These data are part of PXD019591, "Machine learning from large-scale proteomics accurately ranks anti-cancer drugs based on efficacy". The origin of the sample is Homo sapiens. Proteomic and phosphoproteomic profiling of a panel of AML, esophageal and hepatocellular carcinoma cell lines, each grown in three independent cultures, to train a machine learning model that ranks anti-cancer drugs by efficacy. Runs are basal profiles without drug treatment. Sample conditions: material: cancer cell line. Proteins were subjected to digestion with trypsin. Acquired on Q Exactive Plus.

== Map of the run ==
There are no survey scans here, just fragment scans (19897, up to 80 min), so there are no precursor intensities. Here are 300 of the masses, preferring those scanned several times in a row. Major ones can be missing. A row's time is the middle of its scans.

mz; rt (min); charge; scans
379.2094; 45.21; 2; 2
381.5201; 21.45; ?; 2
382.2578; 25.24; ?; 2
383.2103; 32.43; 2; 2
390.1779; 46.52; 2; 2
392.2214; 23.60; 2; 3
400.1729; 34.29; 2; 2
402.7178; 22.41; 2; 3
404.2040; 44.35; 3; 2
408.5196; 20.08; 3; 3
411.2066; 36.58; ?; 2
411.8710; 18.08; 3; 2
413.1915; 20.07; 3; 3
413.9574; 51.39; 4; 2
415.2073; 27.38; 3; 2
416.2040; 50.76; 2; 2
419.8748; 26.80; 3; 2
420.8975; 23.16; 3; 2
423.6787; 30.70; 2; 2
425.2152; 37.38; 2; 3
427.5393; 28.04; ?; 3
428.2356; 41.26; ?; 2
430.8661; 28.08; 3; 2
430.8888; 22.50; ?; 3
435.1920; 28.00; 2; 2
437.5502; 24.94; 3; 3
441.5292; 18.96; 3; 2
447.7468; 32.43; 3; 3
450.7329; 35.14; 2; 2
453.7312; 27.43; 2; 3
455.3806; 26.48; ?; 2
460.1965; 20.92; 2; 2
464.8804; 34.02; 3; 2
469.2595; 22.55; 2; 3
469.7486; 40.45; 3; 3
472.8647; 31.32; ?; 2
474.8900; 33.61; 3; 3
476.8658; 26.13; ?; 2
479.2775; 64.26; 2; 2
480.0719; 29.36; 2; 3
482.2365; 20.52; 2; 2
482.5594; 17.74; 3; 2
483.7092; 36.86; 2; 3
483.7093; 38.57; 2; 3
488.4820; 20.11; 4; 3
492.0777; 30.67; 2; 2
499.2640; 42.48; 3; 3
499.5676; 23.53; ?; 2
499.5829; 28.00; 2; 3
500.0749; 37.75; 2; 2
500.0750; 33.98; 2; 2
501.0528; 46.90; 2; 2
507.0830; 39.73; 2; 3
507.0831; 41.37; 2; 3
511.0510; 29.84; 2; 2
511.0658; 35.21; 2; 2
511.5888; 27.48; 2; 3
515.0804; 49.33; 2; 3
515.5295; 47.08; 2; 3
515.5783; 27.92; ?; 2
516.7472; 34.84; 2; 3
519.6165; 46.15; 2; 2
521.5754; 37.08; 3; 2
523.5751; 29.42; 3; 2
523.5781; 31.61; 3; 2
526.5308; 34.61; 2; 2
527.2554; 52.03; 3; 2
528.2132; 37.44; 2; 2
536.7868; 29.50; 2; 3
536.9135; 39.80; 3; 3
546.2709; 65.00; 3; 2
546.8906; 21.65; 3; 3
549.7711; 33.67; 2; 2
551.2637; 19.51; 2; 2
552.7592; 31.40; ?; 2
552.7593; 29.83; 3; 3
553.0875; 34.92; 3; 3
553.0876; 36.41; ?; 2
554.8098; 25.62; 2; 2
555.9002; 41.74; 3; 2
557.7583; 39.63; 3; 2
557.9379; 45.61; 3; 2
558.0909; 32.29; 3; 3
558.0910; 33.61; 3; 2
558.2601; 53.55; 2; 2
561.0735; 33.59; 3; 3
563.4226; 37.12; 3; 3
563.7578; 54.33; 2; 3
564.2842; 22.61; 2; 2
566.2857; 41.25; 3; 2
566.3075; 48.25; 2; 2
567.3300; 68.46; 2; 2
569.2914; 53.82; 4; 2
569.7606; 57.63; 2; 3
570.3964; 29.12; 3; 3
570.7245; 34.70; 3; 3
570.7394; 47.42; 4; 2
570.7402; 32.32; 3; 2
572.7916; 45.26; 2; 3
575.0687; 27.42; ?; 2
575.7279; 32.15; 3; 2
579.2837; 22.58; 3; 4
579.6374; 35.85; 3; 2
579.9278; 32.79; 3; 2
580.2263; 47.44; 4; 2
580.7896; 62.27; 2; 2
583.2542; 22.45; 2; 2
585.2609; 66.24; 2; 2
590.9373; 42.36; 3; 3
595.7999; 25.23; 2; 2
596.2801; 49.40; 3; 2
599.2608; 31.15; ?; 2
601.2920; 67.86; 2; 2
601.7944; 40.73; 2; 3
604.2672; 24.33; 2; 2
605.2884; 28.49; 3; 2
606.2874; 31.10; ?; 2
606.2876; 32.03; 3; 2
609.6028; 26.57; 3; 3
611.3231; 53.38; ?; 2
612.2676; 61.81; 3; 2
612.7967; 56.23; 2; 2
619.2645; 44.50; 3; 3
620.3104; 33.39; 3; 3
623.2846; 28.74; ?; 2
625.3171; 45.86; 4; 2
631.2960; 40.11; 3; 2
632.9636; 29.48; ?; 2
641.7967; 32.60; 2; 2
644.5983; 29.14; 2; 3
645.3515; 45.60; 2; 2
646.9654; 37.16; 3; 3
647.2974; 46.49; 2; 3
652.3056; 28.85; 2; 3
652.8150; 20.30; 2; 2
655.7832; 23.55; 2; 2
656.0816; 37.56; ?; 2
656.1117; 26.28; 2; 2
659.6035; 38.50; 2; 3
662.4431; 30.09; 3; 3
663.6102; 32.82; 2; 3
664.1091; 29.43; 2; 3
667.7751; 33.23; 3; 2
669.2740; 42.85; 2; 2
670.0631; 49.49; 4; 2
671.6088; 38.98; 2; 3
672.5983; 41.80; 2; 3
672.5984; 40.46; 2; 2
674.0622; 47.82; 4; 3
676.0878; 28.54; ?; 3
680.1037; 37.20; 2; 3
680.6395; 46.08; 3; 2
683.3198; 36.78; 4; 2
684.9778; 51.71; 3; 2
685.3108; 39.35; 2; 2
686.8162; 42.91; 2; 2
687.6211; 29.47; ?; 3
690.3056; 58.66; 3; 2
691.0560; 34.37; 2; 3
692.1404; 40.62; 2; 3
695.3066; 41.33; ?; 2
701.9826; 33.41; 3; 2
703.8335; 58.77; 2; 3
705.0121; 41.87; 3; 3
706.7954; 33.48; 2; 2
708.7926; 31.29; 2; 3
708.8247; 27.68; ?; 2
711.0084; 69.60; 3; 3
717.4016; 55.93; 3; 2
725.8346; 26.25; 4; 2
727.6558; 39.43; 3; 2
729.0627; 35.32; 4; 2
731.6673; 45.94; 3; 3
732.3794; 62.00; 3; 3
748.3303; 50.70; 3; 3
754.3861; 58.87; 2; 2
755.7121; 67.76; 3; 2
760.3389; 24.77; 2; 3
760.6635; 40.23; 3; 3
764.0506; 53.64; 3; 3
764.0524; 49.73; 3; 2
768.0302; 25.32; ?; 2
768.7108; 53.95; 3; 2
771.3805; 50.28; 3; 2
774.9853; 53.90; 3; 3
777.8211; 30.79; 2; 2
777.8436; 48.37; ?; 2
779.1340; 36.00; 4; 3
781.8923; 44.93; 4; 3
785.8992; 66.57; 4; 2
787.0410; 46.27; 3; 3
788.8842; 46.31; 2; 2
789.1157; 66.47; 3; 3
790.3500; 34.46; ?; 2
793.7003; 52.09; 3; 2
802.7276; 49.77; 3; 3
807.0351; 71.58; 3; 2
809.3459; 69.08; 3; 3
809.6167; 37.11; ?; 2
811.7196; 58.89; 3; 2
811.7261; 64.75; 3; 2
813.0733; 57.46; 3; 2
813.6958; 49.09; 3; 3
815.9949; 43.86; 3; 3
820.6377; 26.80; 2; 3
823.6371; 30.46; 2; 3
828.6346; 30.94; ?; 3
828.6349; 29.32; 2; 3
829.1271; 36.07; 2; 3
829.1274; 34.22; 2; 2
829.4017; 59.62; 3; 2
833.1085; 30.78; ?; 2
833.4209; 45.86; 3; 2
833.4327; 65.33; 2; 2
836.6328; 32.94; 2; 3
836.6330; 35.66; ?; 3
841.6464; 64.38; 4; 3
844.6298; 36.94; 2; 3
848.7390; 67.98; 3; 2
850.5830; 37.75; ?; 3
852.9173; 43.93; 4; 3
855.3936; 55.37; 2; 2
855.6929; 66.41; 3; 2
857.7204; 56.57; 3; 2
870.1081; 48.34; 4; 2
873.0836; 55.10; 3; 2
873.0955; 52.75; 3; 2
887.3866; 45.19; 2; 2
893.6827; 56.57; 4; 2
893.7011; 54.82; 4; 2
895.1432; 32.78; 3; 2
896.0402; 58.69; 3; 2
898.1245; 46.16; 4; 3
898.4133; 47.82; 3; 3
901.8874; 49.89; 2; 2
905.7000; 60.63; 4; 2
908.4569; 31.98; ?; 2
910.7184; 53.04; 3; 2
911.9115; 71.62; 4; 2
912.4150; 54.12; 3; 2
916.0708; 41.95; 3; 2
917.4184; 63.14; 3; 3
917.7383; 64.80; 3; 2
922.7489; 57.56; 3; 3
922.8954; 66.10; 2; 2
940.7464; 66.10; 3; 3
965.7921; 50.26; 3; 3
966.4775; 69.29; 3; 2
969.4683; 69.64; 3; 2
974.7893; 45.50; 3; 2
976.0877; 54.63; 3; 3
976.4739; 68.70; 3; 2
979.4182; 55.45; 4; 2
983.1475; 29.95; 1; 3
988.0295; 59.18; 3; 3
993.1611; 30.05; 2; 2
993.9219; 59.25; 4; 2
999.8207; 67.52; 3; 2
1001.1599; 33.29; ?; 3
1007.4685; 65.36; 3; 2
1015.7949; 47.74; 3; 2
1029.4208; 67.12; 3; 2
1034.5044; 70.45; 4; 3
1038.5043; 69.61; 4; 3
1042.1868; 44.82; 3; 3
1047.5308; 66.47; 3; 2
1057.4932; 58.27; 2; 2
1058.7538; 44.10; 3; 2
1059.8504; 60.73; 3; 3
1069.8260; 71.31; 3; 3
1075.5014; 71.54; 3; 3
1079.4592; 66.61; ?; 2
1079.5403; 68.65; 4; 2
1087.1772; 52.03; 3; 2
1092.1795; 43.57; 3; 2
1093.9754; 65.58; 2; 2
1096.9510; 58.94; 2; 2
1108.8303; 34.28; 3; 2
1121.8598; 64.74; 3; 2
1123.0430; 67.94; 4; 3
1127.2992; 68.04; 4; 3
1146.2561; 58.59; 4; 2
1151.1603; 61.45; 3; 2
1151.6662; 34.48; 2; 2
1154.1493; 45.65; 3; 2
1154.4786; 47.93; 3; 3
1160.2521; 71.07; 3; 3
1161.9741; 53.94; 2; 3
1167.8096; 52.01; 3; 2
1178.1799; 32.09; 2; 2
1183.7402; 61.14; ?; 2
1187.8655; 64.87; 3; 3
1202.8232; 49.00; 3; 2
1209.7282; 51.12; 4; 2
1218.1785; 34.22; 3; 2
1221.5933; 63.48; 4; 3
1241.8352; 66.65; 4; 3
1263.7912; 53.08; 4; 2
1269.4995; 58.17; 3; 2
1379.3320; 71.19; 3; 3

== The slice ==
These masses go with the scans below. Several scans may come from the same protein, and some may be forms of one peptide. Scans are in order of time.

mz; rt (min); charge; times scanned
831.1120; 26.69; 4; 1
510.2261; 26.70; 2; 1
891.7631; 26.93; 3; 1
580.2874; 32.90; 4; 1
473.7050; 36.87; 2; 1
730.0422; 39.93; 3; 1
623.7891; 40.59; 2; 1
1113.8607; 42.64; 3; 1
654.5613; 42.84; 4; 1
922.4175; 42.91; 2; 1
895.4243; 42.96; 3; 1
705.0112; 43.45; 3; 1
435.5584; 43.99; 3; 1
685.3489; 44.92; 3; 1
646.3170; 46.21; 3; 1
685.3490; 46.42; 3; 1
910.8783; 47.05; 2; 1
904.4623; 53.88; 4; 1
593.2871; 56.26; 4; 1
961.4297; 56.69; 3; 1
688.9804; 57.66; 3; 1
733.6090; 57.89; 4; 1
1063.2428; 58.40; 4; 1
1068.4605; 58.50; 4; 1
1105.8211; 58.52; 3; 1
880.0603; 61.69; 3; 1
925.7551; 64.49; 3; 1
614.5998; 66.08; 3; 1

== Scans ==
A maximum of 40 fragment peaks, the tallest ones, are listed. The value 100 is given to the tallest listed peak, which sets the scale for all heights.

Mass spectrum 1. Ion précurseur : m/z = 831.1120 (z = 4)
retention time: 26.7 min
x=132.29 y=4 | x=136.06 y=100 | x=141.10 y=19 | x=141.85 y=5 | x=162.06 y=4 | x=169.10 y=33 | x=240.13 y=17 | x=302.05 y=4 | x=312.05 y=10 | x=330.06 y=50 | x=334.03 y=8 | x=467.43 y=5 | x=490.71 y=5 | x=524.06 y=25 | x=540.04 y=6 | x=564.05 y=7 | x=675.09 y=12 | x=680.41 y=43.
Top hit: APAASEGNHTDGAEEAAGSC[+57.0215]AQAPSHS[+79.9663]PPNKPK (possible, 40%); or APAASEGNHTDGAEEAAGSC[+57.0215]AQAPS[+79.9663]HSPPNKPK (unlikely, 10%)
Protein: Ubiquitin carboxyl-terminal hydrolase BAP1 (BAP1, Q92560), if the peptide is right
Annotated peaks for the leading candidate: 141.10 a2 | 169.10 b2 | 240.13 b3 | 680.41 y6

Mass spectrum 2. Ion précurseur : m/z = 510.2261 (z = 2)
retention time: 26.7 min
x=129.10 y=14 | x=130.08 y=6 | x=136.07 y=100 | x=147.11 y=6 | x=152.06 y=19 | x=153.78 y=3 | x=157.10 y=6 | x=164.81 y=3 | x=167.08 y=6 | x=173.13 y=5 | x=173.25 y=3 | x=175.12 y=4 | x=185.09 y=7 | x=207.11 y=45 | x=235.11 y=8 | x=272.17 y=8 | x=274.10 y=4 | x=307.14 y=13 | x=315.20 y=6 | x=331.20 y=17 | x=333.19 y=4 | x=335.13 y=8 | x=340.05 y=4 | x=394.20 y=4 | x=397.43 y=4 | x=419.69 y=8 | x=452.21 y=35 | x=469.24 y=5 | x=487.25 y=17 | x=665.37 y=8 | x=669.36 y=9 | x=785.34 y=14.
Top hit: YATVSS[+79.9663]PSK (likely, 65%); or YATVS[+79.9663]SPSK (unlikely, 25%)
Protein: OTU domain-containing protein 4 (OTUD4, Q01804)
Annotated peaks for the leading candidate: 129.10 y1-18 | 130.08 y1-17 | 147.11 y1 | 207.11 a2 | 235.11 b2 | 331.20 y3 | 419.69 y8-18(2+) | 487.25 y5-98 | 785.34 y7

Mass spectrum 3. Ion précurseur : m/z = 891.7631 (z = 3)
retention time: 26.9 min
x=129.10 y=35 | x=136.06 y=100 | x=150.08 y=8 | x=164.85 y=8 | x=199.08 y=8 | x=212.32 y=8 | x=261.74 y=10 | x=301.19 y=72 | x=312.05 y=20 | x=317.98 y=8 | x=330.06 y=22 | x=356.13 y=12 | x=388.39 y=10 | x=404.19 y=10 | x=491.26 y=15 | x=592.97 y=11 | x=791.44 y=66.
Top hit: KETTSGTSTEPVKNSS[+79.9663]PAPPQPAPGK (unlikely, 30%); or KETTSGTSTEPVKNS[+79.9663]SPAPPQPAPGK (unlikely, 10%)
Protein: Cyclin-dependent kinase 12 (CDK12, Q9NYV4), if the peptide is right
Annotated peaks for the leading candidate: 129.10 y1-18 | 301.19 y3 | 491.26 int. PAPPQ | 791.44 y8

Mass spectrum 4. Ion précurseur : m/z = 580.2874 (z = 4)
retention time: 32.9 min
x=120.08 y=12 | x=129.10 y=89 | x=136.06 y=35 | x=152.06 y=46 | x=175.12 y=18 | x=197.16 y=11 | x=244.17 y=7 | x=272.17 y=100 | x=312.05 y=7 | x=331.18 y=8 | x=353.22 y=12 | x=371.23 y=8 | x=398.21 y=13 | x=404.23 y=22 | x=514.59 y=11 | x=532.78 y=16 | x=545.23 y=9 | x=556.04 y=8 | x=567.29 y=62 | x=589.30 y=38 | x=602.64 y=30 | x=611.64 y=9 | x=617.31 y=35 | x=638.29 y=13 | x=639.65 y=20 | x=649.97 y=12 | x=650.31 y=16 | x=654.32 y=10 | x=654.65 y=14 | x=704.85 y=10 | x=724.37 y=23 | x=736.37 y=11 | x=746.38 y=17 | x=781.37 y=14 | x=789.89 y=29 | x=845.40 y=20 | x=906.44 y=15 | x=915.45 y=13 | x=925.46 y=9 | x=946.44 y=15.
Top hit: KLEPGGFGEKPVRPGGGDTS[+79.9663]PR (likely, 80%); or KLEPGGFGEKPVRPGGGDT[+79.9663]SPR (unlikely, 10%)
Protein: Protein PRRC2B (PRRC2B, Q5JSZ5)
Annotated peaks for the leading candidate: 120.08 immonium F | 175.12 y1 | 272.17 y2 | 353.22 b3-18 | 371.23 b3 | 545.23 int. PGGFGE | 589.30 y12-98(2+) | 638.29 y12(2+) | 649.97 y19(3+) | 650.31 y19(3+) iso1 | 746.38 y15-98(2+) | 915.45 b9 | 925.46 y19-98(2+)

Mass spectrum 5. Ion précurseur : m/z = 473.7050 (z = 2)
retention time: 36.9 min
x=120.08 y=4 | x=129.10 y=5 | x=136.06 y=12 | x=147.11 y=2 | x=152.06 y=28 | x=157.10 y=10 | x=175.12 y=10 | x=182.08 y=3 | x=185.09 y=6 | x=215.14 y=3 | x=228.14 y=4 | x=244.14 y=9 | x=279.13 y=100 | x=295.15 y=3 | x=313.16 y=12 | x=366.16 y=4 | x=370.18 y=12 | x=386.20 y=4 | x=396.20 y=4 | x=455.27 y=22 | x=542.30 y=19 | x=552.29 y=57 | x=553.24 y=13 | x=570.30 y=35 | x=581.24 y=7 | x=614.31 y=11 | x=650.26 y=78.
Top hit: RSS[+79.9663]GISPY (probable, 90%); or RS[+79.9663]SGISPY (unlikely, 5%)
Protein: Zinc finger protein GLI2 (GLI2, P10070)
Annotated peaks for the leading candidate: 157.10 int. SP-28 | 182.08 y1 | 185.09 int. SP | 244.14 b2 | 279.13 y2 | 313.16 b3-98 | 366.16 y3 | 370.18 b4-98 | 553.24 a5 | 570.30 b6-98 | 581.24 b5 | 650.26 b6-18

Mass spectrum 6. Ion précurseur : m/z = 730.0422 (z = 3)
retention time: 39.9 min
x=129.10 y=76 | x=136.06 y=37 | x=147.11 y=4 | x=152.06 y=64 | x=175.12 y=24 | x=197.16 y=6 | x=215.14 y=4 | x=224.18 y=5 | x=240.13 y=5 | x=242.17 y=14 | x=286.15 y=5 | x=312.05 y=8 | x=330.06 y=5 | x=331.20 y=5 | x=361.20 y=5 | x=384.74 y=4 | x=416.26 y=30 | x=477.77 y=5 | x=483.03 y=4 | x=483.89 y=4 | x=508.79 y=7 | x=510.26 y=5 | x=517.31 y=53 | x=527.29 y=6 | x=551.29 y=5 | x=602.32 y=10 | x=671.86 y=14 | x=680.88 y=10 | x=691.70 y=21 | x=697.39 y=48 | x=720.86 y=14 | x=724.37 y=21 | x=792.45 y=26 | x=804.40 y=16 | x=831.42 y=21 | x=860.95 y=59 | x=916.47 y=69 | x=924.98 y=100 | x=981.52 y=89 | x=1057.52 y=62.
Top hit: KLQLERPVS[+79.9663]PETQADLQR (confident, 99%)
Protein: NHS-like protein 3 (NHSL3, Q9P206)
Annotated peaks: 175.12 y1 | 224.18 b2-18 | 242.17 b4(2+) | 286.15 y2-17 | 384.74 b6(2+) | 416.26 y3 | 517.31 b9-98(2+) | 527.29 int. QLER | 602.32 y5 | 680.88 b12-98(2+) | 697.39 precursor-98(3+) | 720.86 b12-18(2+) | 724.37 precursor-17(3+) | 804.40 y14-98(2+) | 831.42 y7 | 860.95 y15-98(2+) | 924.98 y16-98(2+) | 981.52 y17-98(2+) | 1057.52 y9

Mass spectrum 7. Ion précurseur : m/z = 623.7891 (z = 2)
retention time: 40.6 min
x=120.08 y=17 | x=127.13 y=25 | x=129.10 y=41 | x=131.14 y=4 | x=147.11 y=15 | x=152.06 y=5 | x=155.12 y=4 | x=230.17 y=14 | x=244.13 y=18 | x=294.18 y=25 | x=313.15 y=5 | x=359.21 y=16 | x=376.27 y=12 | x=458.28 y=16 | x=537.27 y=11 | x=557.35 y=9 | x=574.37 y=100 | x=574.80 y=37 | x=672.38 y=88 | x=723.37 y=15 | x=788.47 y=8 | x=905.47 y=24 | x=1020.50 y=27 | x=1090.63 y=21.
Top hit: KDS[+79.9663]LSVNEFK (probable, 95%)
Protein: Protein S100-A13 (S100A13, Q99584)
Annotated peaks: 120.08 immonium F | 129.10 y1-18 | 147.11 y1 | 244.13 b2 | 294.18 y2 | 313.15 b3-98 | 537.27 y4 | 574.80 precursor-98(2+) | 723.37 y6 | 905.47 y8-98 | 1020.50 y9-98

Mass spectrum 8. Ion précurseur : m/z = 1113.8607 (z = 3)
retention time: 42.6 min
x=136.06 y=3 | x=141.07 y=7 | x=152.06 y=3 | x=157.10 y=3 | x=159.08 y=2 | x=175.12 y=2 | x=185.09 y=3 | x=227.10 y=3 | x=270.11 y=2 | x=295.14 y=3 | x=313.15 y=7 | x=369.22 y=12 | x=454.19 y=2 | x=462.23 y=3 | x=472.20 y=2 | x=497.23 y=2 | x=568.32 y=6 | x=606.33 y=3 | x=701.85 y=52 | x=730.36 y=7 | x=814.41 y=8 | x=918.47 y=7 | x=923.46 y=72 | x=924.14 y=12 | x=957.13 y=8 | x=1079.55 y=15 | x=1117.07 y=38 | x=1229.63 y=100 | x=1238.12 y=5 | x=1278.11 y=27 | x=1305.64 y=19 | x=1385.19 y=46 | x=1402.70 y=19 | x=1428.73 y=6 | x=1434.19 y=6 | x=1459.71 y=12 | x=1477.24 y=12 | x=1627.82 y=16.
Top hit: GTEPSPGGTPQPSRPVS[+79.9663]PAGPPEGVPEEAQPPR (likely, 70%); or GTEPSPGGTPQPS[+79.9663]RPVSPAGPPEGVPEEAQPPR (unlikely, 20%)
Protein: B-cell CLL/lymphoma 7 protein family member C (BCL7C, Q8WUZ0)
Annotated peaks for the leading candidate: 141.07 b2-18 | 157.10 int. GV | 159.08 b2 | 175.12 y1 | 185.09 int. PS | 227.10 int. EP | 270.11 b3-18 | 295.14 int. QPS-18 | 313.15 int. QPS | 369.22 y3 | 454.19 b5-18 | 462.23 y8(2+) | 472.20 b5 | 568.32 y5 | 701.85 y13(2+) | 730.36 y14(2+) | 814.41 y16(2+) | 923.46 y8 | 1079.55 y10 | 1117.07 y22-98(2+) | 1229.63 y24-98(2+) | 1305.64 y12 | 1402.70 y13 | 1459.71 y14 | 1627.82 y16

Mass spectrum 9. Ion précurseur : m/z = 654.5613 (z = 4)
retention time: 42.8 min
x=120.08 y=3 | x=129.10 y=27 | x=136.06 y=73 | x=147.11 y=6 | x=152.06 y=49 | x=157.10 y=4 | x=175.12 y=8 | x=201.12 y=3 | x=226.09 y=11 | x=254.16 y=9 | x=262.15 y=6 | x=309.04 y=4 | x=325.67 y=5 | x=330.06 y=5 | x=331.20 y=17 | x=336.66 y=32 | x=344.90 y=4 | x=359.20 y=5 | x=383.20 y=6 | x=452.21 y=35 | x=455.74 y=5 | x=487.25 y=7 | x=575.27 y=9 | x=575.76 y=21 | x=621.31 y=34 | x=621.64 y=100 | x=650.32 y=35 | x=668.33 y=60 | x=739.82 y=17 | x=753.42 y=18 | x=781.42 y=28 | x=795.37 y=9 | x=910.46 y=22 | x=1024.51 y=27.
Top hit: RPEPSTLENITDDKYATVSS[+79.9663]PSK (possible, 55%); or RPEPSTLENITDDKYATVS[+79.9663]SPSK (unlikely, 15%); or RPEPSTLENITDDKY[+79.9663]ATVSSPSK (unlikely, 10%)
Protein: OTU domain-containing protein 4 (OTUD4, Q01804)
Annotated peaks for the leading candidate: 129.10 y1-18 | 147.11 y1 | 157.10 y3-18(2+) | 254.16 b2 | 325.67 b6-18(2+) | 331.20 y3 | 383.20 b3 | 455.74 b8(2+) | 487.25 y5-98 | 650.32 b6-18 | 668.33 b6 | 739.82 y13(2+) | 781.42 b7 | 910.46 b8 | 1024.51 b9

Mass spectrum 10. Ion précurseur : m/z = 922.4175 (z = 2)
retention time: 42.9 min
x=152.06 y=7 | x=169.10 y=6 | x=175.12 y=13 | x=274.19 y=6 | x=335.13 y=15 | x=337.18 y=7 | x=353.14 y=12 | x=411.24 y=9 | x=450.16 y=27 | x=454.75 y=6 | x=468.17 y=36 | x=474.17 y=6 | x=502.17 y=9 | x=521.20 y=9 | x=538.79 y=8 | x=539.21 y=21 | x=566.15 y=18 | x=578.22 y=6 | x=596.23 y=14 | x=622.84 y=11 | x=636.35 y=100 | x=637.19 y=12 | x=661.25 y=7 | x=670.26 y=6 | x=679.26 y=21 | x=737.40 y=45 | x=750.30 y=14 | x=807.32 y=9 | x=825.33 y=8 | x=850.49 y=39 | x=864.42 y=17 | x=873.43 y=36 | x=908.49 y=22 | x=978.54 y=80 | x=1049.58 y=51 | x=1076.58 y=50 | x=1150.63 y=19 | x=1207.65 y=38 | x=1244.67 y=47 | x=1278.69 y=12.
Top hit: [-17.0265]-QAST[+79.9663]DAGTAGALTPQHVR (likely, 70%); or [-17.0265]-QAS[+79.9663]TDAGTAGALTPQHVR (unlikely, 30%)
Protein: Transcriptional coactivator YAP1 (YAP1, P46937)
Annotated peaks for the leading candidate: 175.12 y1 | 274.19 y2 | 353.14 b4-98 | 411.24 y3 | 468.17 b5-98 | 539.21 b6-98 | 566.15 b5 | 596.23 b7-98 | 636.35 y5 | 637.19 b6 | 737.40 y6 | 825.33 b10-98 | 850.49 y7 | 873.43 precursor-98(2+) | 978.54 y9 | 1049.58 y10 | 1150.63 y11 | 1207.65 y12 | 1278.69 y13

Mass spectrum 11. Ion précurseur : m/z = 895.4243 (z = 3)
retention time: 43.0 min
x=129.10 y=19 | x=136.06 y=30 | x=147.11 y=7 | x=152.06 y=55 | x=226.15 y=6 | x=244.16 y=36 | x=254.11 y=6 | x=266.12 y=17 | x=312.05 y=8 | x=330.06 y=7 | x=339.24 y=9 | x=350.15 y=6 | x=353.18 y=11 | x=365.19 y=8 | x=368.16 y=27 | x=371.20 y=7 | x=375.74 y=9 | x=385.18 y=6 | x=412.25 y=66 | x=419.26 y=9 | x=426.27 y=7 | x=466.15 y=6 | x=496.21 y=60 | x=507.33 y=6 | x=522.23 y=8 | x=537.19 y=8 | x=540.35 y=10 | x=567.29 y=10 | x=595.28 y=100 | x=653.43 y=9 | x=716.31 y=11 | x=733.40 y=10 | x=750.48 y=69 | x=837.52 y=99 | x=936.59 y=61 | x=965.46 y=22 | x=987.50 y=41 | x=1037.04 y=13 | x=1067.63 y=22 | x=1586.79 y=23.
Top hit: TEHQVPSSVSS[+79.9663]PDDAMVSPLKPAPK (likely, 75%); or TEHQVPSSVS[+79.9663]SPDDAMVSPLKPAPK (unlikely, 20%)
Protein: Cordon-bleu protein-like 1 (COBLL1, Q53SF7)
Annotated peaks for the leading candidate: 129.10 y1-18 | 147.11 y1 | 226.15 y2-18 | 244.16 y2 | 266.12 int. HQ | 339.24 int. PLK | 350.15 b3-18 | 365.19 int. HQV | 368.16 b3 | 375.74 y7(2+) | 412.25 y4 | 419.26 y8(2+) | 426.27 int. SPLK | 496.21 b4 | 507.33 int. PLKPA | 540.35 y5 | 567.29 a5 | 595.28 b5 | 653.43 y6 | 733.40 y14(2+) | 750.48 y7 | 837.52 y8 | 936.59 y9 | 965.46 b9 | 1067.63 y10

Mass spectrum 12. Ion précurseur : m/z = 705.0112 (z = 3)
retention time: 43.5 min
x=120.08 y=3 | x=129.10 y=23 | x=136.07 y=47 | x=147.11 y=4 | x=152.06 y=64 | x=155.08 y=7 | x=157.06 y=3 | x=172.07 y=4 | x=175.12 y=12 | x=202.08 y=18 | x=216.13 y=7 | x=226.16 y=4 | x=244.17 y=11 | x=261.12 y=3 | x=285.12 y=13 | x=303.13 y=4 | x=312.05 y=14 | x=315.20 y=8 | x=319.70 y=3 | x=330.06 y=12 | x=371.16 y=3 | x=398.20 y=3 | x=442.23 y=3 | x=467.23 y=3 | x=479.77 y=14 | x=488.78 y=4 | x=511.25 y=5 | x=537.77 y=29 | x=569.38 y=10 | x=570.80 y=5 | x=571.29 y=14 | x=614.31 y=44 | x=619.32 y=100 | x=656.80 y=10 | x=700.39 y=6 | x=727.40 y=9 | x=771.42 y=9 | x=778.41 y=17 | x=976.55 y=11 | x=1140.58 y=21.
Top hit: SNTISKPYIS[+79.9663]NTLPSDAPK (possible, 50%); or SNTISKPY[+79.9663]ISNTLPSDAPK (unlikely, 15%); or SNTISKPYISNT[+79.9663]LPSDAPK (unlikely, 15%); or SNTIS[+79.9663]KPYISNTLPSDAPK (unlikely, 5%)
Protein: Cordon-bleu protein-like 1 (COBLL1, Q53SF7)
Annotated peaks for the leading candidate: 129.10 y1-18 | 147.11 y1 | 202.08 b2 | 226.16 y2-18 | 244.17 y2 | 285.12 b3-18 | 303.13 b3 | 315.20 y3 | 398.20 b4-18 | 614.31 y6 | 727.40 y7

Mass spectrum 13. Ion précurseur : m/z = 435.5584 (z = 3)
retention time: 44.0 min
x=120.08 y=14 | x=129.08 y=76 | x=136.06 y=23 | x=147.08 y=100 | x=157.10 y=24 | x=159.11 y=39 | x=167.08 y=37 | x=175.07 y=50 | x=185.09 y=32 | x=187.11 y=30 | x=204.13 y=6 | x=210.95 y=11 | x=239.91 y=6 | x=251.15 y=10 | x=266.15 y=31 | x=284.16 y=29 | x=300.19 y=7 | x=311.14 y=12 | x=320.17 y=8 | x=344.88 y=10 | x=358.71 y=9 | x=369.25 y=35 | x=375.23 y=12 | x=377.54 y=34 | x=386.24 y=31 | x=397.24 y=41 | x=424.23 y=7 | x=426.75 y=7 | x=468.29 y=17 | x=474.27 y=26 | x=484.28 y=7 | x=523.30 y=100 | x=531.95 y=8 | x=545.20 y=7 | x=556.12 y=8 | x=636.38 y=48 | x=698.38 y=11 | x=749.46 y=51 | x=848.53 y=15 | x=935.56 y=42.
Top hit: SSPSVLIHS[+79.9663]LGK (confident, 99%)
Protein: Ankycorbin (RAI14, Q9P0K7)
Annotated peaks: 147.08 a2 | 157.10 int. SP-28 | 159.11 y3(2+) | 167.08 int. SP-18 | 175.07 b2 | 185.09 int. SP | 187.11 y2-17 | 204.13 y2 | 251.15 int. IH | 266.15 int. PSV-18 | 284.16 int. PSV | 300.19 y3-17 | 311.14 y5(2+) | 377.54 y10(3+) | 386.24 y4-98 | 397.24 int. PSVL | 424.23 y7(2+) | 468.29 y9-98(2+) | 523.30 y5-98 | 636.38 y6-98 | 749.46 y7-98 | 848.53 y8-98 | 935.56 y9-98

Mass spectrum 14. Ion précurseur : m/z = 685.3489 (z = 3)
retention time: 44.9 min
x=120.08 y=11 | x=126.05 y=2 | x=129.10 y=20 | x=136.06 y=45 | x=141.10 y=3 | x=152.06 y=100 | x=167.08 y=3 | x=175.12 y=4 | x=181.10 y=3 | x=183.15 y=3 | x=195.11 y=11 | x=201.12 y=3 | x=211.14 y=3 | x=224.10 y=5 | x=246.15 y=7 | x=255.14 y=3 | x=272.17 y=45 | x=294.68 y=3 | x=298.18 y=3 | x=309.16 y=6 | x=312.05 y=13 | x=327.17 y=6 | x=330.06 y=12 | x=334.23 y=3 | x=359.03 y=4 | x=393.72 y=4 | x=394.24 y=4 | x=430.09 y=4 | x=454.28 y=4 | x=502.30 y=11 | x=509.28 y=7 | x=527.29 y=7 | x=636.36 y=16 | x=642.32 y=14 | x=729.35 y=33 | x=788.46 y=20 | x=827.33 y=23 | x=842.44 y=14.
Top hit: KAPPPPISPTQLSDVSS[+79.9663]PR (probable, 90%); or KAPPPPISPTQLSDVS[+79.9663]SPR (unlikely, 5%)
Protein: Ankycorbin (RAI14, Q9P0K7)
Annotated peaks for the leading candidate: 175.12 y1 | 246.15 b5(2+) | 255.14 y2-17 | 272.17 y2 | 294.68 b6(2+) | 298.18 int. PIS | 309.16 int. PTQ-18 | 327.17 int. PTQ | 394.24 b4 | 502.30 int. PPPPI | 527.29 y5-98 | 642.32 y6-98 | 729.35 y7-98 | 788.46 b8 | 827.33 y7 | 842.44 y8-98

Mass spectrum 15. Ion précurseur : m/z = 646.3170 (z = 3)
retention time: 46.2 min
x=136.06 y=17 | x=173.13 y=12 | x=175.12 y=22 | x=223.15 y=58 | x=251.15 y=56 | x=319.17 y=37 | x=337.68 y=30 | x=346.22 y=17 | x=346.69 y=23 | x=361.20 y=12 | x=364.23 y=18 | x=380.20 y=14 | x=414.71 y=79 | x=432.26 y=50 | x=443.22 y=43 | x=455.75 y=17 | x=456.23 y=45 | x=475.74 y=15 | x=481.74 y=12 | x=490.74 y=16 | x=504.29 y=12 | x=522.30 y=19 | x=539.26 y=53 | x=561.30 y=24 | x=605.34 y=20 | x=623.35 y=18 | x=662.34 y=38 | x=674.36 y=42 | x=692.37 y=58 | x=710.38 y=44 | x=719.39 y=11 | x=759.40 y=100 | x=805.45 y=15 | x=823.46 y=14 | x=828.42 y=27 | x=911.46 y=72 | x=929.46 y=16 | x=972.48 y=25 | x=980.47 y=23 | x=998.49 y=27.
Top hit: HIISATSLSTS[+79.9663]PTELGSR (confident, 98%)
Protein: Protein PRRC2B (PRRC2B, Q5JSZ5)
Annotated peaks: 175.12 y1 | 223.15 a2 | 251.15 b2 | 319.17 y3 | 346.22 b3-18 | 346.69 b7-18(2+) | 364.23 b3 | 380.20 y7(2+) | 414.71 y8-98(2+) | 432.26 y4 | 455.75 b9(2+) | 504.29 b5-18 | 522.30 b5 | 561.30 y5 | 605.34 b6-18 | 623.35 b6 | 662.34 y6 | 692.37 b7-18 | 710.38 b7 | 759.40 y7 | 805.45 b8-18 | 823.46 b8 | 828.42 y8-98 | 929.46 y9-98

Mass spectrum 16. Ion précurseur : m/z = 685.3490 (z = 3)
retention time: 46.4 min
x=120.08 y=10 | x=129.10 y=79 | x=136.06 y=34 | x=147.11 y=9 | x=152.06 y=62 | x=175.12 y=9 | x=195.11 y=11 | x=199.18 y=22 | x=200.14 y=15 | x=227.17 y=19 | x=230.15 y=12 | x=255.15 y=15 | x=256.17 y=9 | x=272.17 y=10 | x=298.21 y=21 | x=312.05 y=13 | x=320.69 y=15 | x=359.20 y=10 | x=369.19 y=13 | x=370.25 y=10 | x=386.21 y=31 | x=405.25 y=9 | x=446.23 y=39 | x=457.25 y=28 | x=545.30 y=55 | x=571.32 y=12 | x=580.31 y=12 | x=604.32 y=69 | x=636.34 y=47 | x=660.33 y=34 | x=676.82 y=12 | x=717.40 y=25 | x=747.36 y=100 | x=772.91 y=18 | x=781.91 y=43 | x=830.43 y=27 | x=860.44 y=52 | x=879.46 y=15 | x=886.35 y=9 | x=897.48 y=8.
Top hit: KAPPPPIS[+79.9663]PTQLSDVSSPR (probable, 90%); or KAPPPPISPT[+79.9663]QLSDVSSPR (unlikely, 5%)
Protein: Ankycorbin (RAI14, Q9P0K7)
Annotated peaks for the leading candidate: 175.12 y1 | 195.11 int. PP | 200.14 b2 | 255.15 y2-17 | 272.17 y2 | 359.20 y3 | 405.25 int. PPPI | 446.23 y4 | 545.30 y5 | 571.32 b6-17 | 660.33 y6 | 747.36 y7 | 781.91 y15-98(2+) | 860.44 y8

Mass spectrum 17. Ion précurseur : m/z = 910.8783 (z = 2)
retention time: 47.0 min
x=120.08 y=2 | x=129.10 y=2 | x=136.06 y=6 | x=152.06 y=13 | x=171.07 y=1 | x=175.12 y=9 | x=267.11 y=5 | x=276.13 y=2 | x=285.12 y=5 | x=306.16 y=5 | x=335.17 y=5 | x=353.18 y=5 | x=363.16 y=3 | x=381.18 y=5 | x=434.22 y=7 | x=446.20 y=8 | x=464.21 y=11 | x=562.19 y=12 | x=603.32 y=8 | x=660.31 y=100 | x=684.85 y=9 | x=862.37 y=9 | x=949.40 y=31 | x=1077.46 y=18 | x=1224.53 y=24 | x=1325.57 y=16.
Top hit: QSS[+79.9663]LTFQSSDPEQMR (possible, 50%); or QS[+79.9663]SLTFQSSDPEQMR (possible, 45%)
Protein: Cordon-bleu protein-like 1 (COBLL1, Q53SF7)
Annotated peaks for the leading candidate: 120.08 immonium F | 175.12 y1 | 276.13 int. FQ | 285.12 b3-98 | 306.16 y2 | 363.16 int. FQS | 434.22 y3 | 464.21 int. TFQS | 660.31 y5 | 862.37 y7 | 949.40 y8 | 1077.46 y9 | 1224.53 y10 | 1325.57 y11

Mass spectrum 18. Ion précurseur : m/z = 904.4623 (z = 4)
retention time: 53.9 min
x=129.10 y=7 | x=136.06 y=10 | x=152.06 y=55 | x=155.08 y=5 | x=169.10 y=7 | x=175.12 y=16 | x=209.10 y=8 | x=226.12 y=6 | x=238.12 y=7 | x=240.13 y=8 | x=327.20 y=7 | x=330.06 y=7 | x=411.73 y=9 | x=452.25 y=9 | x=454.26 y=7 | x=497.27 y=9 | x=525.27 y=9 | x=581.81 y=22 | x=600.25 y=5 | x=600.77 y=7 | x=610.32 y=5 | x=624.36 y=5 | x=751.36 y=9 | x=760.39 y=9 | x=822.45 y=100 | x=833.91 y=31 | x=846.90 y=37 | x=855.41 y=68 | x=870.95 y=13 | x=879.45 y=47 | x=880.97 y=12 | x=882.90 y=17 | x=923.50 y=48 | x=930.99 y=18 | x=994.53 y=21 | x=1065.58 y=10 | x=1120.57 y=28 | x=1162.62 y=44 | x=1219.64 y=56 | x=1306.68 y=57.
Top hit: AHSSPASLQLGAVS[+79.9663]PGTLTPTGVVSGPAATPTAQHLR (likely, 80%); or AHSSPASLQLGAVSPGT[+79.9663]LTPTGVVSGPAATPTAQHLR (unlikely, 5%)
Protein: Transcriptional coactivator YAP1 (YAP1, P46937)
Annotated peaks for the leading candidate: 155.08 int. PG | 169.10 int. PA | 175.12 y1 | 209.10 b2 | 226.12 int. GPA | 240.13 int. PAA | 411.73 y7(2+) | 454.26 int. PTGVV | 497.27 int. PASLQ | 525.27 b11(2+) | 581.81 y11(2+) | 610.32 b13(2+) | 624.36 y5 | 751.36 b8 | 822.45 y7 | 923.50 y8 | 930.99 y19(2+) | 994.53 y9 | 1065.58 y10 | 1120.57 b12 | 1162.62 y11 | 1219.64 b13 | 1306.68 y13

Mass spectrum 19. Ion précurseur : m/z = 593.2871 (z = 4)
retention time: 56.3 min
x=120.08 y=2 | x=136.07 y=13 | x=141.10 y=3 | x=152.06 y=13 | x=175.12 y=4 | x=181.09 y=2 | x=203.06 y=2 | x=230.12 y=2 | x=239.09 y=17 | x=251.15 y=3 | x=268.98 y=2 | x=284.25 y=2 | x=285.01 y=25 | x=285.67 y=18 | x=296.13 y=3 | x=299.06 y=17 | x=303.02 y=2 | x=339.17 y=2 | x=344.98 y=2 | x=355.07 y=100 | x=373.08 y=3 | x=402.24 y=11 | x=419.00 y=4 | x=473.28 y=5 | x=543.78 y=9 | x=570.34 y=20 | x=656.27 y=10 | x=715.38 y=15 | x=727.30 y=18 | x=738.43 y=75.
Top hit: S[+79.9663]PTMEQAVQTASAHLPAPAAVGR (likely, 75%); or SPT[+79.9663]MEQAVQTASAHLPAPAAVGR (unlikely, 5%)
Protein: Protein LSM14 homolog A (LSM14A, Q8ND56), if the peptide is right
Annotated peaks for the leading candidate: 175.12 y1 | 251.15 int. HL | 285.67 y6(2+) | 296.13 int. SAH | 402.24 y4 | 473.28 y5 | 570.34 y6 | 656.27 b6-98 | 715.38 y15-17(2+) | 727.30 b7-98 | 738.43 y8

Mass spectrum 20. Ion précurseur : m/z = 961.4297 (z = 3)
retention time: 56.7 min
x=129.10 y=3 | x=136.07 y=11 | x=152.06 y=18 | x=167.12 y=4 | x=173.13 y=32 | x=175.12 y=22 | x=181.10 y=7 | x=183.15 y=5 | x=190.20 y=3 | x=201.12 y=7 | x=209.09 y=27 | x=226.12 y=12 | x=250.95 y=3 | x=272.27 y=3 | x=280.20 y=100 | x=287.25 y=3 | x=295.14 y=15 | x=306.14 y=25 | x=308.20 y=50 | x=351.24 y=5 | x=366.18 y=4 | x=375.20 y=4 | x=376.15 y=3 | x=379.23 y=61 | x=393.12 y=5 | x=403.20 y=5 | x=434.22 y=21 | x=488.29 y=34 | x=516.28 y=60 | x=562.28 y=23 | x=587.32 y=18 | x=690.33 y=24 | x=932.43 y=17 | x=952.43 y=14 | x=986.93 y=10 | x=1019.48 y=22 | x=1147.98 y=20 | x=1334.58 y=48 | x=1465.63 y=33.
Top hit: [-17.0265]-QPPPLAPQS[+79.9663]PQGGVMGGSNSNQQQQMR (confident, 99%)
Protein: Transcriptional coactivator YAP1 (YAP1, P46937)
Annotated peaks: 175.12 y1 | 181.10 a2 | 209.09 b2 | 226.12 int. PQ | 306.14 b3 | 308.20 int. PPL | 375.20 a4 | 379.23 int. PPLA | 393.12 int. PQS[+79.9663] | 403.20 b4 | 434.22 y3 | 488.29 a5 | 516.28 b5 | 562.28 y4 | 587.32 b6 | 690.33 y5 | 932.43 y7 | 952.43 y18(2+) | 986.93 y19-98(2+) | 1019.48 y8 | 1334.58 y12 | 1465.63 y13

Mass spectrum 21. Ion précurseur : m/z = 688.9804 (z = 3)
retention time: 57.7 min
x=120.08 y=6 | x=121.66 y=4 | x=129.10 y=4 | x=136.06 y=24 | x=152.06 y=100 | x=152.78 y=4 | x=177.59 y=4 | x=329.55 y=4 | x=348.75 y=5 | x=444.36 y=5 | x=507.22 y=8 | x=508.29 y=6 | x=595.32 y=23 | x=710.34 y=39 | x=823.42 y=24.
Top hit: S[+79.9663]SISSHESFSILDSGIYR (unlikely, 10%); or SS[+79.9663]ISSHESFSILDSGIYR (unlikely, 10%); or SSIS[+79.9663]SHESFSILDSGIYR (unlikely, 10%); or SSISSHES[+79.9663]FSILDSGIYR (unlikely, 10%)
Protein: BLOC-2 complex member HPS5 (HPS5, Q9UPZ3), if the peptide is right
Annotated peaks for the leading candidate: 120.08 immonium F | 508.29 y4 | 595.32 y5 | 710.34 y6 | 823.42 y7

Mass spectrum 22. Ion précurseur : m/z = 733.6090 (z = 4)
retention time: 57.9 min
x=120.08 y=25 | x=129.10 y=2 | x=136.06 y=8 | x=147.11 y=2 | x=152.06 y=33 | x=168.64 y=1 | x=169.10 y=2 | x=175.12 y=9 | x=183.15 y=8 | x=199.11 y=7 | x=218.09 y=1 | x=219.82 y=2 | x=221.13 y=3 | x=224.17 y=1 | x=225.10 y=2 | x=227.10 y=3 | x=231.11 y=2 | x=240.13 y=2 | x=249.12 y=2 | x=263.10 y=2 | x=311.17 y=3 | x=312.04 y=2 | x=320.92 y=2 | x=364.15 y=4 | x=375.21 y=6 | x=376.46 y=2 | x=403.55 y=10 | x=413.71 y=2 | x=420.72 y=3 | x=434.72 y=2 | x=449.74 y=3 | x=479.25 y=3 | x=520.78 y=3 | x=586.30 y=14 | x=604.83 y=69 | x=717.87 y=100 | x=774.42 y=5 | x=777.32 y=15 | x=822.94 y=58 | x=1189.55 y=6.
Top hit: RGS[+79.9663]GPEIFTFDPLPEPAAAPAGRPSASR (probable, 90%)
Protein: Radiation-inducible immediate-early gene IEX-1 (IER3, P46695)
Annotated peaks: 120.08 immonium F | 169.10 int. PA | 175.12 y1 | 199.11 int. PE-28 | 221.13 int. FT-28 | 227.10 int. PE | 231.11 int. FT-18 | 240.13 int. PAA | 249.12 int. FT | 263.10 int. FD | 311.17 int. PAAA | 364.15 int. TFD | 403.55 y13(3+) | 413.71 b8-98(2+) | 449.74 y9(2+) | 520.78 y11(2+) | 604.83 y13(2+) | 717.87 y15(2+) | 774.42 y16(2+) | 777.32 b7 | 822.94 y17(2+) | 1189.55 b11-98

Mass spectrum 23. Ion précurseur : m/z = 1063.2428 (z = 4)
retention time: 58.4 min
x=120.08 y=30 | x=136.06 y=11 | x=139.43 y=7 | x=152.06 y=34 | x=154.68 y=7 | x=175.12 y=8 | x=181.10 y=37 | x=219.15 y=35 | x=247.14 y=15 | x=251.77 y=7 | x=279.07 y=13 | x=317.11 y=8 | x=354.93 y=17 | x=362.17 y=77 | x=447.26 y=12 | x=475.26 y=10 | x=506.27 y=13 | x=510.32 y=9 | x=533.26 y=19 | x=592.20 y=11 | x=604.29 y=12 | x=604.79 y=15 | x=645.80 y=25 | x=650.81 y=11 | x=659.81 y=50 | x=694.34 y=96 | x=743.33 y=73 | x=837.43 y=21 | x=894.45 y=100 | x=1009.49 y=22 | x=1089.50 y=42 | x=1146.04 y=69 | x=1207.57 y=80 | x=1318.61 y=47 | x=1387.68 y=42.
Top hit: FVDIPQLGVSDKENNSAHNEQNSQIPT[+79.9663]PTDGPSFTVMR (probable, 90%)
Protein: Cordon-bleu protein-like 1 (COBLL1, Q53SF7)
Annotated peaks: 120.08 immonium F | 175.12 y1 | 219.15 a2 | 247.14 b2 | 362.17 b3 | 447.26 a4 | 475.26 b4 | 506.27 y4 | 604.29 y11(2+) | 645.80 y12-98(2+) | 694.34 y13-98(2+) | 743.33 y13(2+) | 837.43 y7 | 894.45 y8 | 1009.49 y9 | 1089.50 b20-17(2+) | 1207.57 y11 | 1387.68 y13-98

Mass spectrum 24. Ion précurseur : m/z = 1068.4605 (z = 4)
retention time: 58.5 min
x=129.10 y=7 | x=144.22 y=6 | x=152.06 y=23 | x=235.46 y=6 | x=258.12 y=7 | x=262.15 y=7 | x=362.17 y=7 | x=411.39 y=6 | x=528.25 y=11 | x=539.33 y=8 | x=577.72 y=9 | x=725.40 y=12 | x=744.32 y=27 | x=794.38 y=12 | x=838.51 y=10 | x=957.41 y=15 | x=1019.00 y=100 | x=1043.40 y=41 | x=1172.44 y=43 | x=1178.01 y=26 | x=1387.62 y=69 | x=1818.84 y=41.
Top hit: RPTLAWLEDSSSC[+57.0215]SDIPKLEGDSDDLLEDS[+79.9663]DSEEHSR (possible, 55%)
Protein: Dual E2 ubiquitin-conjugating enzyme/E3 ubiquitin-protein ligase BIRC6 (BIRC6, Q9NR09), if the peptide is right
Annotated peaks: 262.15 y2 | 528.25 y4 | 539.33 b5 | 725.40 b6 | 744.32 y6 | 1043.40 y9-98 | 1172.44 y10-98 | 1178.01 y21-98(2+) | 1818.84 b16

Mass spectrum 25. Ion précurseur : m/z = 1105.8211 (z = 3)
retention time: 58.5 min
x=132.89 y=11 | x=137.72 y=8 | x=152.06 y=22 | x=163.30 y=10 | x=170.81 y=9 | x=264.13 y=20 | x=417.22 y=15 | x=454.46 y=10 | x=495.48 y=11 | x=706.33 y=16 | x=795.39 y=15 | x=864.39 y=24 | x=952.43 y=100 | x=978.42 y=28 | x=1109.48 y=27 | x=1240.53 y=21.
Top hit: AMLSQMNVTAPTS[+79.9663]PPVQQNMMNSASAMNQR (unlikely, 25%); or AMLS[+79.9663]QMNVTAPTSPPVQQNMMNSASAMNQR (unlikely, 20%); or AMLSQMNVT[+79.9663]APTSPPVQQNMMNSASAMNQR (unlikely, 10%)
Protein: a variant or close relative of Transcriptional coactivator YAP1 (YAP1, P46937), if the peptide is right
Annotated peaks for the leading candidate: 417.22 y3 | 706.33 y6 | 864.39 y8 | 952.43 y17(2+) | 1109.48 y10 | 1240.53 y11

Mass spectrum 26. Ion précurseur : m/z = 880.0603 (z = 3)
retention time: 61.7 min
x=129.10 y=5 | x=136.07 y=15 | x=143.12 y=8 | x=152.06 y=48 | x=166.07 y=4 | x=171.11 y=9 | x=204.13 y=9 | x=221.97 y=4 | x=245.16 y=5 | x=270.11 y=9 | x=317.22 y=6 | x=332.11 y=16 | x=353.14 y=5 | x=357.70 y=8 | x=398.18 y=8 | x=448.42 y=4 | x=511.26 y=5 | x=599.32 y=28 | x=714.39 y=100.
Top hit: AVSEDVSNGSSGS[+79.9663]PSPGDTLPWNLGK (unlikely, 20%); or AVSEDVSNGSSGSPS[+79.9663]PGDTLPWNLGK (unlikely, 15%); or AVS[+79.9663]EDVSNGSSGSPSPGDTLPWNLGK (unlikely, 5%); or AVSEDVS[+79.9663]NGSSGSPSPGDTLPWNLGK (unlikely, 5%)
Protein: Isoform 2 of Plectin (PLEC, Q15149-2) (or a close relative), if the peptide is right
Annotated peaks for the leading candidate: 129.10 y1-18 | 143.12 a2 | 171.11 b2 | 204.13 y2 | 270.11 int. PGD | 317.22 y3 | 332.11 int. SED | 357.70 y6(2+) | 398.18 int. PWN | 511.26 int. LPWN | 599.32 y11(2+) | 714.39 y6

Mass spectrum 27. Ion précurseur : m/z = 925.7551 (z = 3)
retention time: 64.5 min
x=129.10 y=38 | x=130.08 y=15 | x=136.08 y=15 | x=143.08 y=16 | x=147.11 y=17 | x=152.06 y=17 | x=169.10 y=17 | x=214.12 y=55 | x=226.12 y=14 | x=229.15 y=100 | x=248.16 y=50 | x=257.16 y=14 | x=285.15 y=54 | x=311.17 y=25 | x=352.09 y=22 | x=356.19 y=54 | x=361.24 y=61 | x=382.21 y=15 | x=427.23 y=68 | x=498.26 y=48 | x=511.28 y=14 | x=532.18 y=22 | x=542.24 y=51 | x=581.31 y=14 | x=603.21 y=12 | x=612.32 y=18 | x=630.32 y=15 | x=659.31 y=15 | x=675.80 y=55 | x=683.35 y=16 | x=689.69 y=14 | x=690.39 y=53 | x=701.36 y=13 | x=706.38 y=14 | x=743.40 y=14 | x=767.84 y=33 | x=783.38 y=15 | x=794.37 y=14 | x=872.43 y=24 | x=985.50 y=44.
Top hit: AAAAAAAATMALAAPSS[+79.9663]PTPES[+79.9663]PTM[+15.9949]LTK (unlikely, 25%); or AAAAAAAATMALAAPSSPT[+79.9663]PES[+79.9663]PTM[+15.9949]LTK (unlikely, 25%); or AAAAAAAATMALAAPS[+79.9663]SPTPES[+79.9663]PTM[+15.9949]LTK (unlikely, 10%); or AAAAAAAATMALAAPSS[+79.9663]PT[+79.9663]PESPTM[+15.9949]LTK (unlikely, 10%)
Protein: Inner centromere protein (INCENP, Q9NQS7), if the peptide is right
Annotated peaks for the leading candidate: 129.10 y1-18 | 130.08 y1-17 | 143.08 b2 | 147.11 y1 | 169.10 int. AP | 214.12 b3 | 248.16 y2 | 257.16 a4 | 285.15 b4 | 352.09 int. PSS[+79.9663] | 356.19 b5 | 361.24 y3 | 427.23 b6 | 498.26 b7 | 706.38 y6 | 783.38 b10-18 | 872.43 b11 | 985.50 b12

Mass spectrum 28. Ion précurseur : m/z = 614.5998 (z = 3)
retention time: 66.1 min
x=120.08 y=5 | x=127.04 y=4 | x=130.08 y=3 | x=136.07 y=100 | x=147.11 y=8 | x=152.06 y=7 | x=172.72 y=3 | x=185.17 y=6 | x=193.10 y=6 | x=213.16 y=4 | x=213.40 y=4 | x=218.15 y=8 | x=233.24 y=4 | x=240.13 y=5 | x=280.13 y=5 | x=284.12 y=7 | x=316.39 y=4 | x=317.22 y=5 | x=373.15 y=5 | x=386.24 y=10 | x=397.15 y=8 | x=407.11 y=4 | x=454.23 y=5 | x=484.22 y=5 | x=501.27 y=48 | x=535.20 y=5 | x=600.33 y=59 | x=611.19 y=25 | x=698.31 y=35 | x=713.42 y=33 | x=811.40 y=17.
Top hit: MC[+57.0215]DFGISGYLVDS[+79.9663]VAK (confident, 99%)
Protein: Dual specificity mitogen-activated protein kinase kinase 6 (MAP2K6, P52564) (or a close relative)
Annotated peaks: 120.08 immonium F | 130.08 y1-17 | 136.07 immonium Y | 147.11 y1 | 185.17 int. LV-28 | 213.16 int. LV | 218.15 y2 | 317.22 y3 | 386.24 y4-98 | 407.11 b3 | 484.22 y4 | 501.27 y5-98 | 600.33 y6-98 | 611.19 b5 | 698.31 y6 | 713.42 y7-98 | 811.40 y7

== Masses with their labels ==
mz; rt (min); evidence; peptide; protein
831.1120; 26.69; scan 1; APAASEGNHTDGAEEAAGSC[+57.0215]AQAPSHS[+79.9663]PPNKPK (only a guess); BAP1, if the peptide is right
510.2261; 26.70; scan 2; YATVSS[+79.9663]PSK (site uncertain); OTUD4
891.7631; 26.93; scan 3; KETTSGTSTEPVKNSS[+79.9663]PAPPQPAPGK (only a guess); CDK12, if the peptide is right
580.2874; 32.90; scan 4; KLEPGGFGEKPVRPGGGDTS[+79.9663]PR (site uncertain); PRRC2B
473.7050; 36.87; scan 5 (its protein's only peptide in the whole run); RSS[+79.9663]GISPY (site uncertain); GLI2 (rests on one peptide)
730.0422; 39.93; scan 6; KLQLERPVS[+79.9663]PETQADLQR; NHSL3
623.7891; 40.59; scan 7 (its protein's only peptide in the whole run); KDS[+79.9663]LSVNEFK; S100A13 (rests on one peptide)
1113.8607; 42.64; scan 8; GTEPSPGGTPQPSRPVS[+79.9663]PAGPPEGVPEEAQPPR (site uncertain); BCL7C
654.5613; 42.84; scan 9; RPEPSTLENITDDKYATVSS[+79.9663]PSK (site uncertain); OTUD4
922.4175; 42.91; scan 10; [-17.0265]-QAST[+79.9663]DAGTAGALTPQHVR (site uncertain); YAP1
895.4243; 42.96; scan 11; TEHQVPSSVSS[+79.9663]PDDAMVSPLKPAPK (site uncertain); COBLL1
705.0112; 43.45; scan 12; SNTISKPYIS[+79.9663]NTLPSDAPK (site uncertain); COBLL1
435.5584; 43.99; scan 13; SSPSVLIHS[+79.9663]LGK; RAI14
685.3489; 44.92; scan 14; KAPPPPISPTQLSDVSS[+79.9663]PR (site uncertain); RAI14
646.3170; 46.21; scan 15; HIISATSLSTS[+79.9663]PTELGSR; PRRC2B
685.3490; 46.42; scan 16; KAPPPPIS[+79.9663]PTQLSDVSSPR (site uncertain); RAI14
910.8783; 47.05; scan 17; QSS[+79.9663]LTFQSSDPEQMR (site uncertain); COBLL1
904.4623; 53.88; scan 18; AHSSPASLQLGAVS[+79.9663]PGTLTPTGVVSGPAATPTAQHLR (site uncertain); YAP1
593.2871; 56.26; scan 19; S[+79.9663]PTMEQAVQTASAHLPAPAAVGR (uncertain); LSM14A, if the peptide is right
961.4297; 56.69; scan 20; [-17.0265]-QPPPLAPQS[+79.9663]PQGGVMGGSNSNQQQQMR; YAP1
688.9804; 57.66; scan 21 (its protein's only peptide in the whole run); S[+79.9663]SISSHESFSILDSGIYR (only a guess); HPS5, if the peptide is right (rests on one peptide)
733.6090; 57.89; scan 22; RGS[+79.9663]GPEIFTFDPLPEPAAAPAGRPSASR; IER3
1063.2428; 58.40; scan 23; FVDIPQLGVSDKENNSAHNEQNSQIPT[+79.9663]PTDGPSFTVMR; COBLL1
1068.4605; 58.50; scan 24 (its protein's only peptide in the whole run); RPTLAWLEDSSSC[+57.0215]SDIPKLEGDSDDLLEDS[+79.9663]DSEEHSR (uncertain); BIRC6, if the peptide is right (rests on one peptide)
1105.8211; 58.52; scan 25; AMLSQMNVTAPTS[+79.9663]PPVQQNMMNSASAMNQR (only a guess); a variant or close relative of YAP1, if the peptide is right
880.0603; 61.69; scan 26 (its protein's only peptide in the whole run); AVSEDVSNGSSGS[+79.9663]PSPGDTLPWNLGK (only a guess); PLEC (or a close relative), if the peptide is right (rests on one peptide)
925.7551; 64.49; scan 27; AAAAAAAATMALAAPSS[+79.9663]PTPES[+79.9663]PTM[+15.9949]LTK (only a guess); INCENP, if the peptide is right
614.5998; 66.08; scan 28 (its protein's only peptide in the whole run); MC[+57.0215]DFGISGYLVDS[+79.9663]VAK; MAP2K6 (or a close relative) (rests on one peptide)

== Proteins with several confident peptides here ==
- Scans 2 and 9: 2 peptides of OTU domain-containing protein 4 (OTUD4, Q01804). These scans cover residues 527-549 of its 1114 residues.
- Scans 4 and 15: 2 peptides of Protein PRRC2B (PRRC2B, Q5JSZ5). These scans cover residues 216-233 and 1434-1455 of its 2229 residues.
- Scans 10, 18 and 20: 3 peptides of Transcriptional coactivator YAP1 (YAP1, P46937). These scans cover residues 107-161 and 281-307 of its 504 residues. Scan 25 may belong here too.
- Scans 11, 12, 17 and 23: 4 peptides of Cordon-bleu protein-like 1 (COBLL1, Q53SF7). These scans cover residues 273-291, 804-828 and 1030-1082 of its 1128 residues.
- Scans 13, 14 and 16: 2 peptides of Ankycorbin (RAI14, Q9P0K7). These scans cover residues 274-292 and 411-422 of its 980 residues.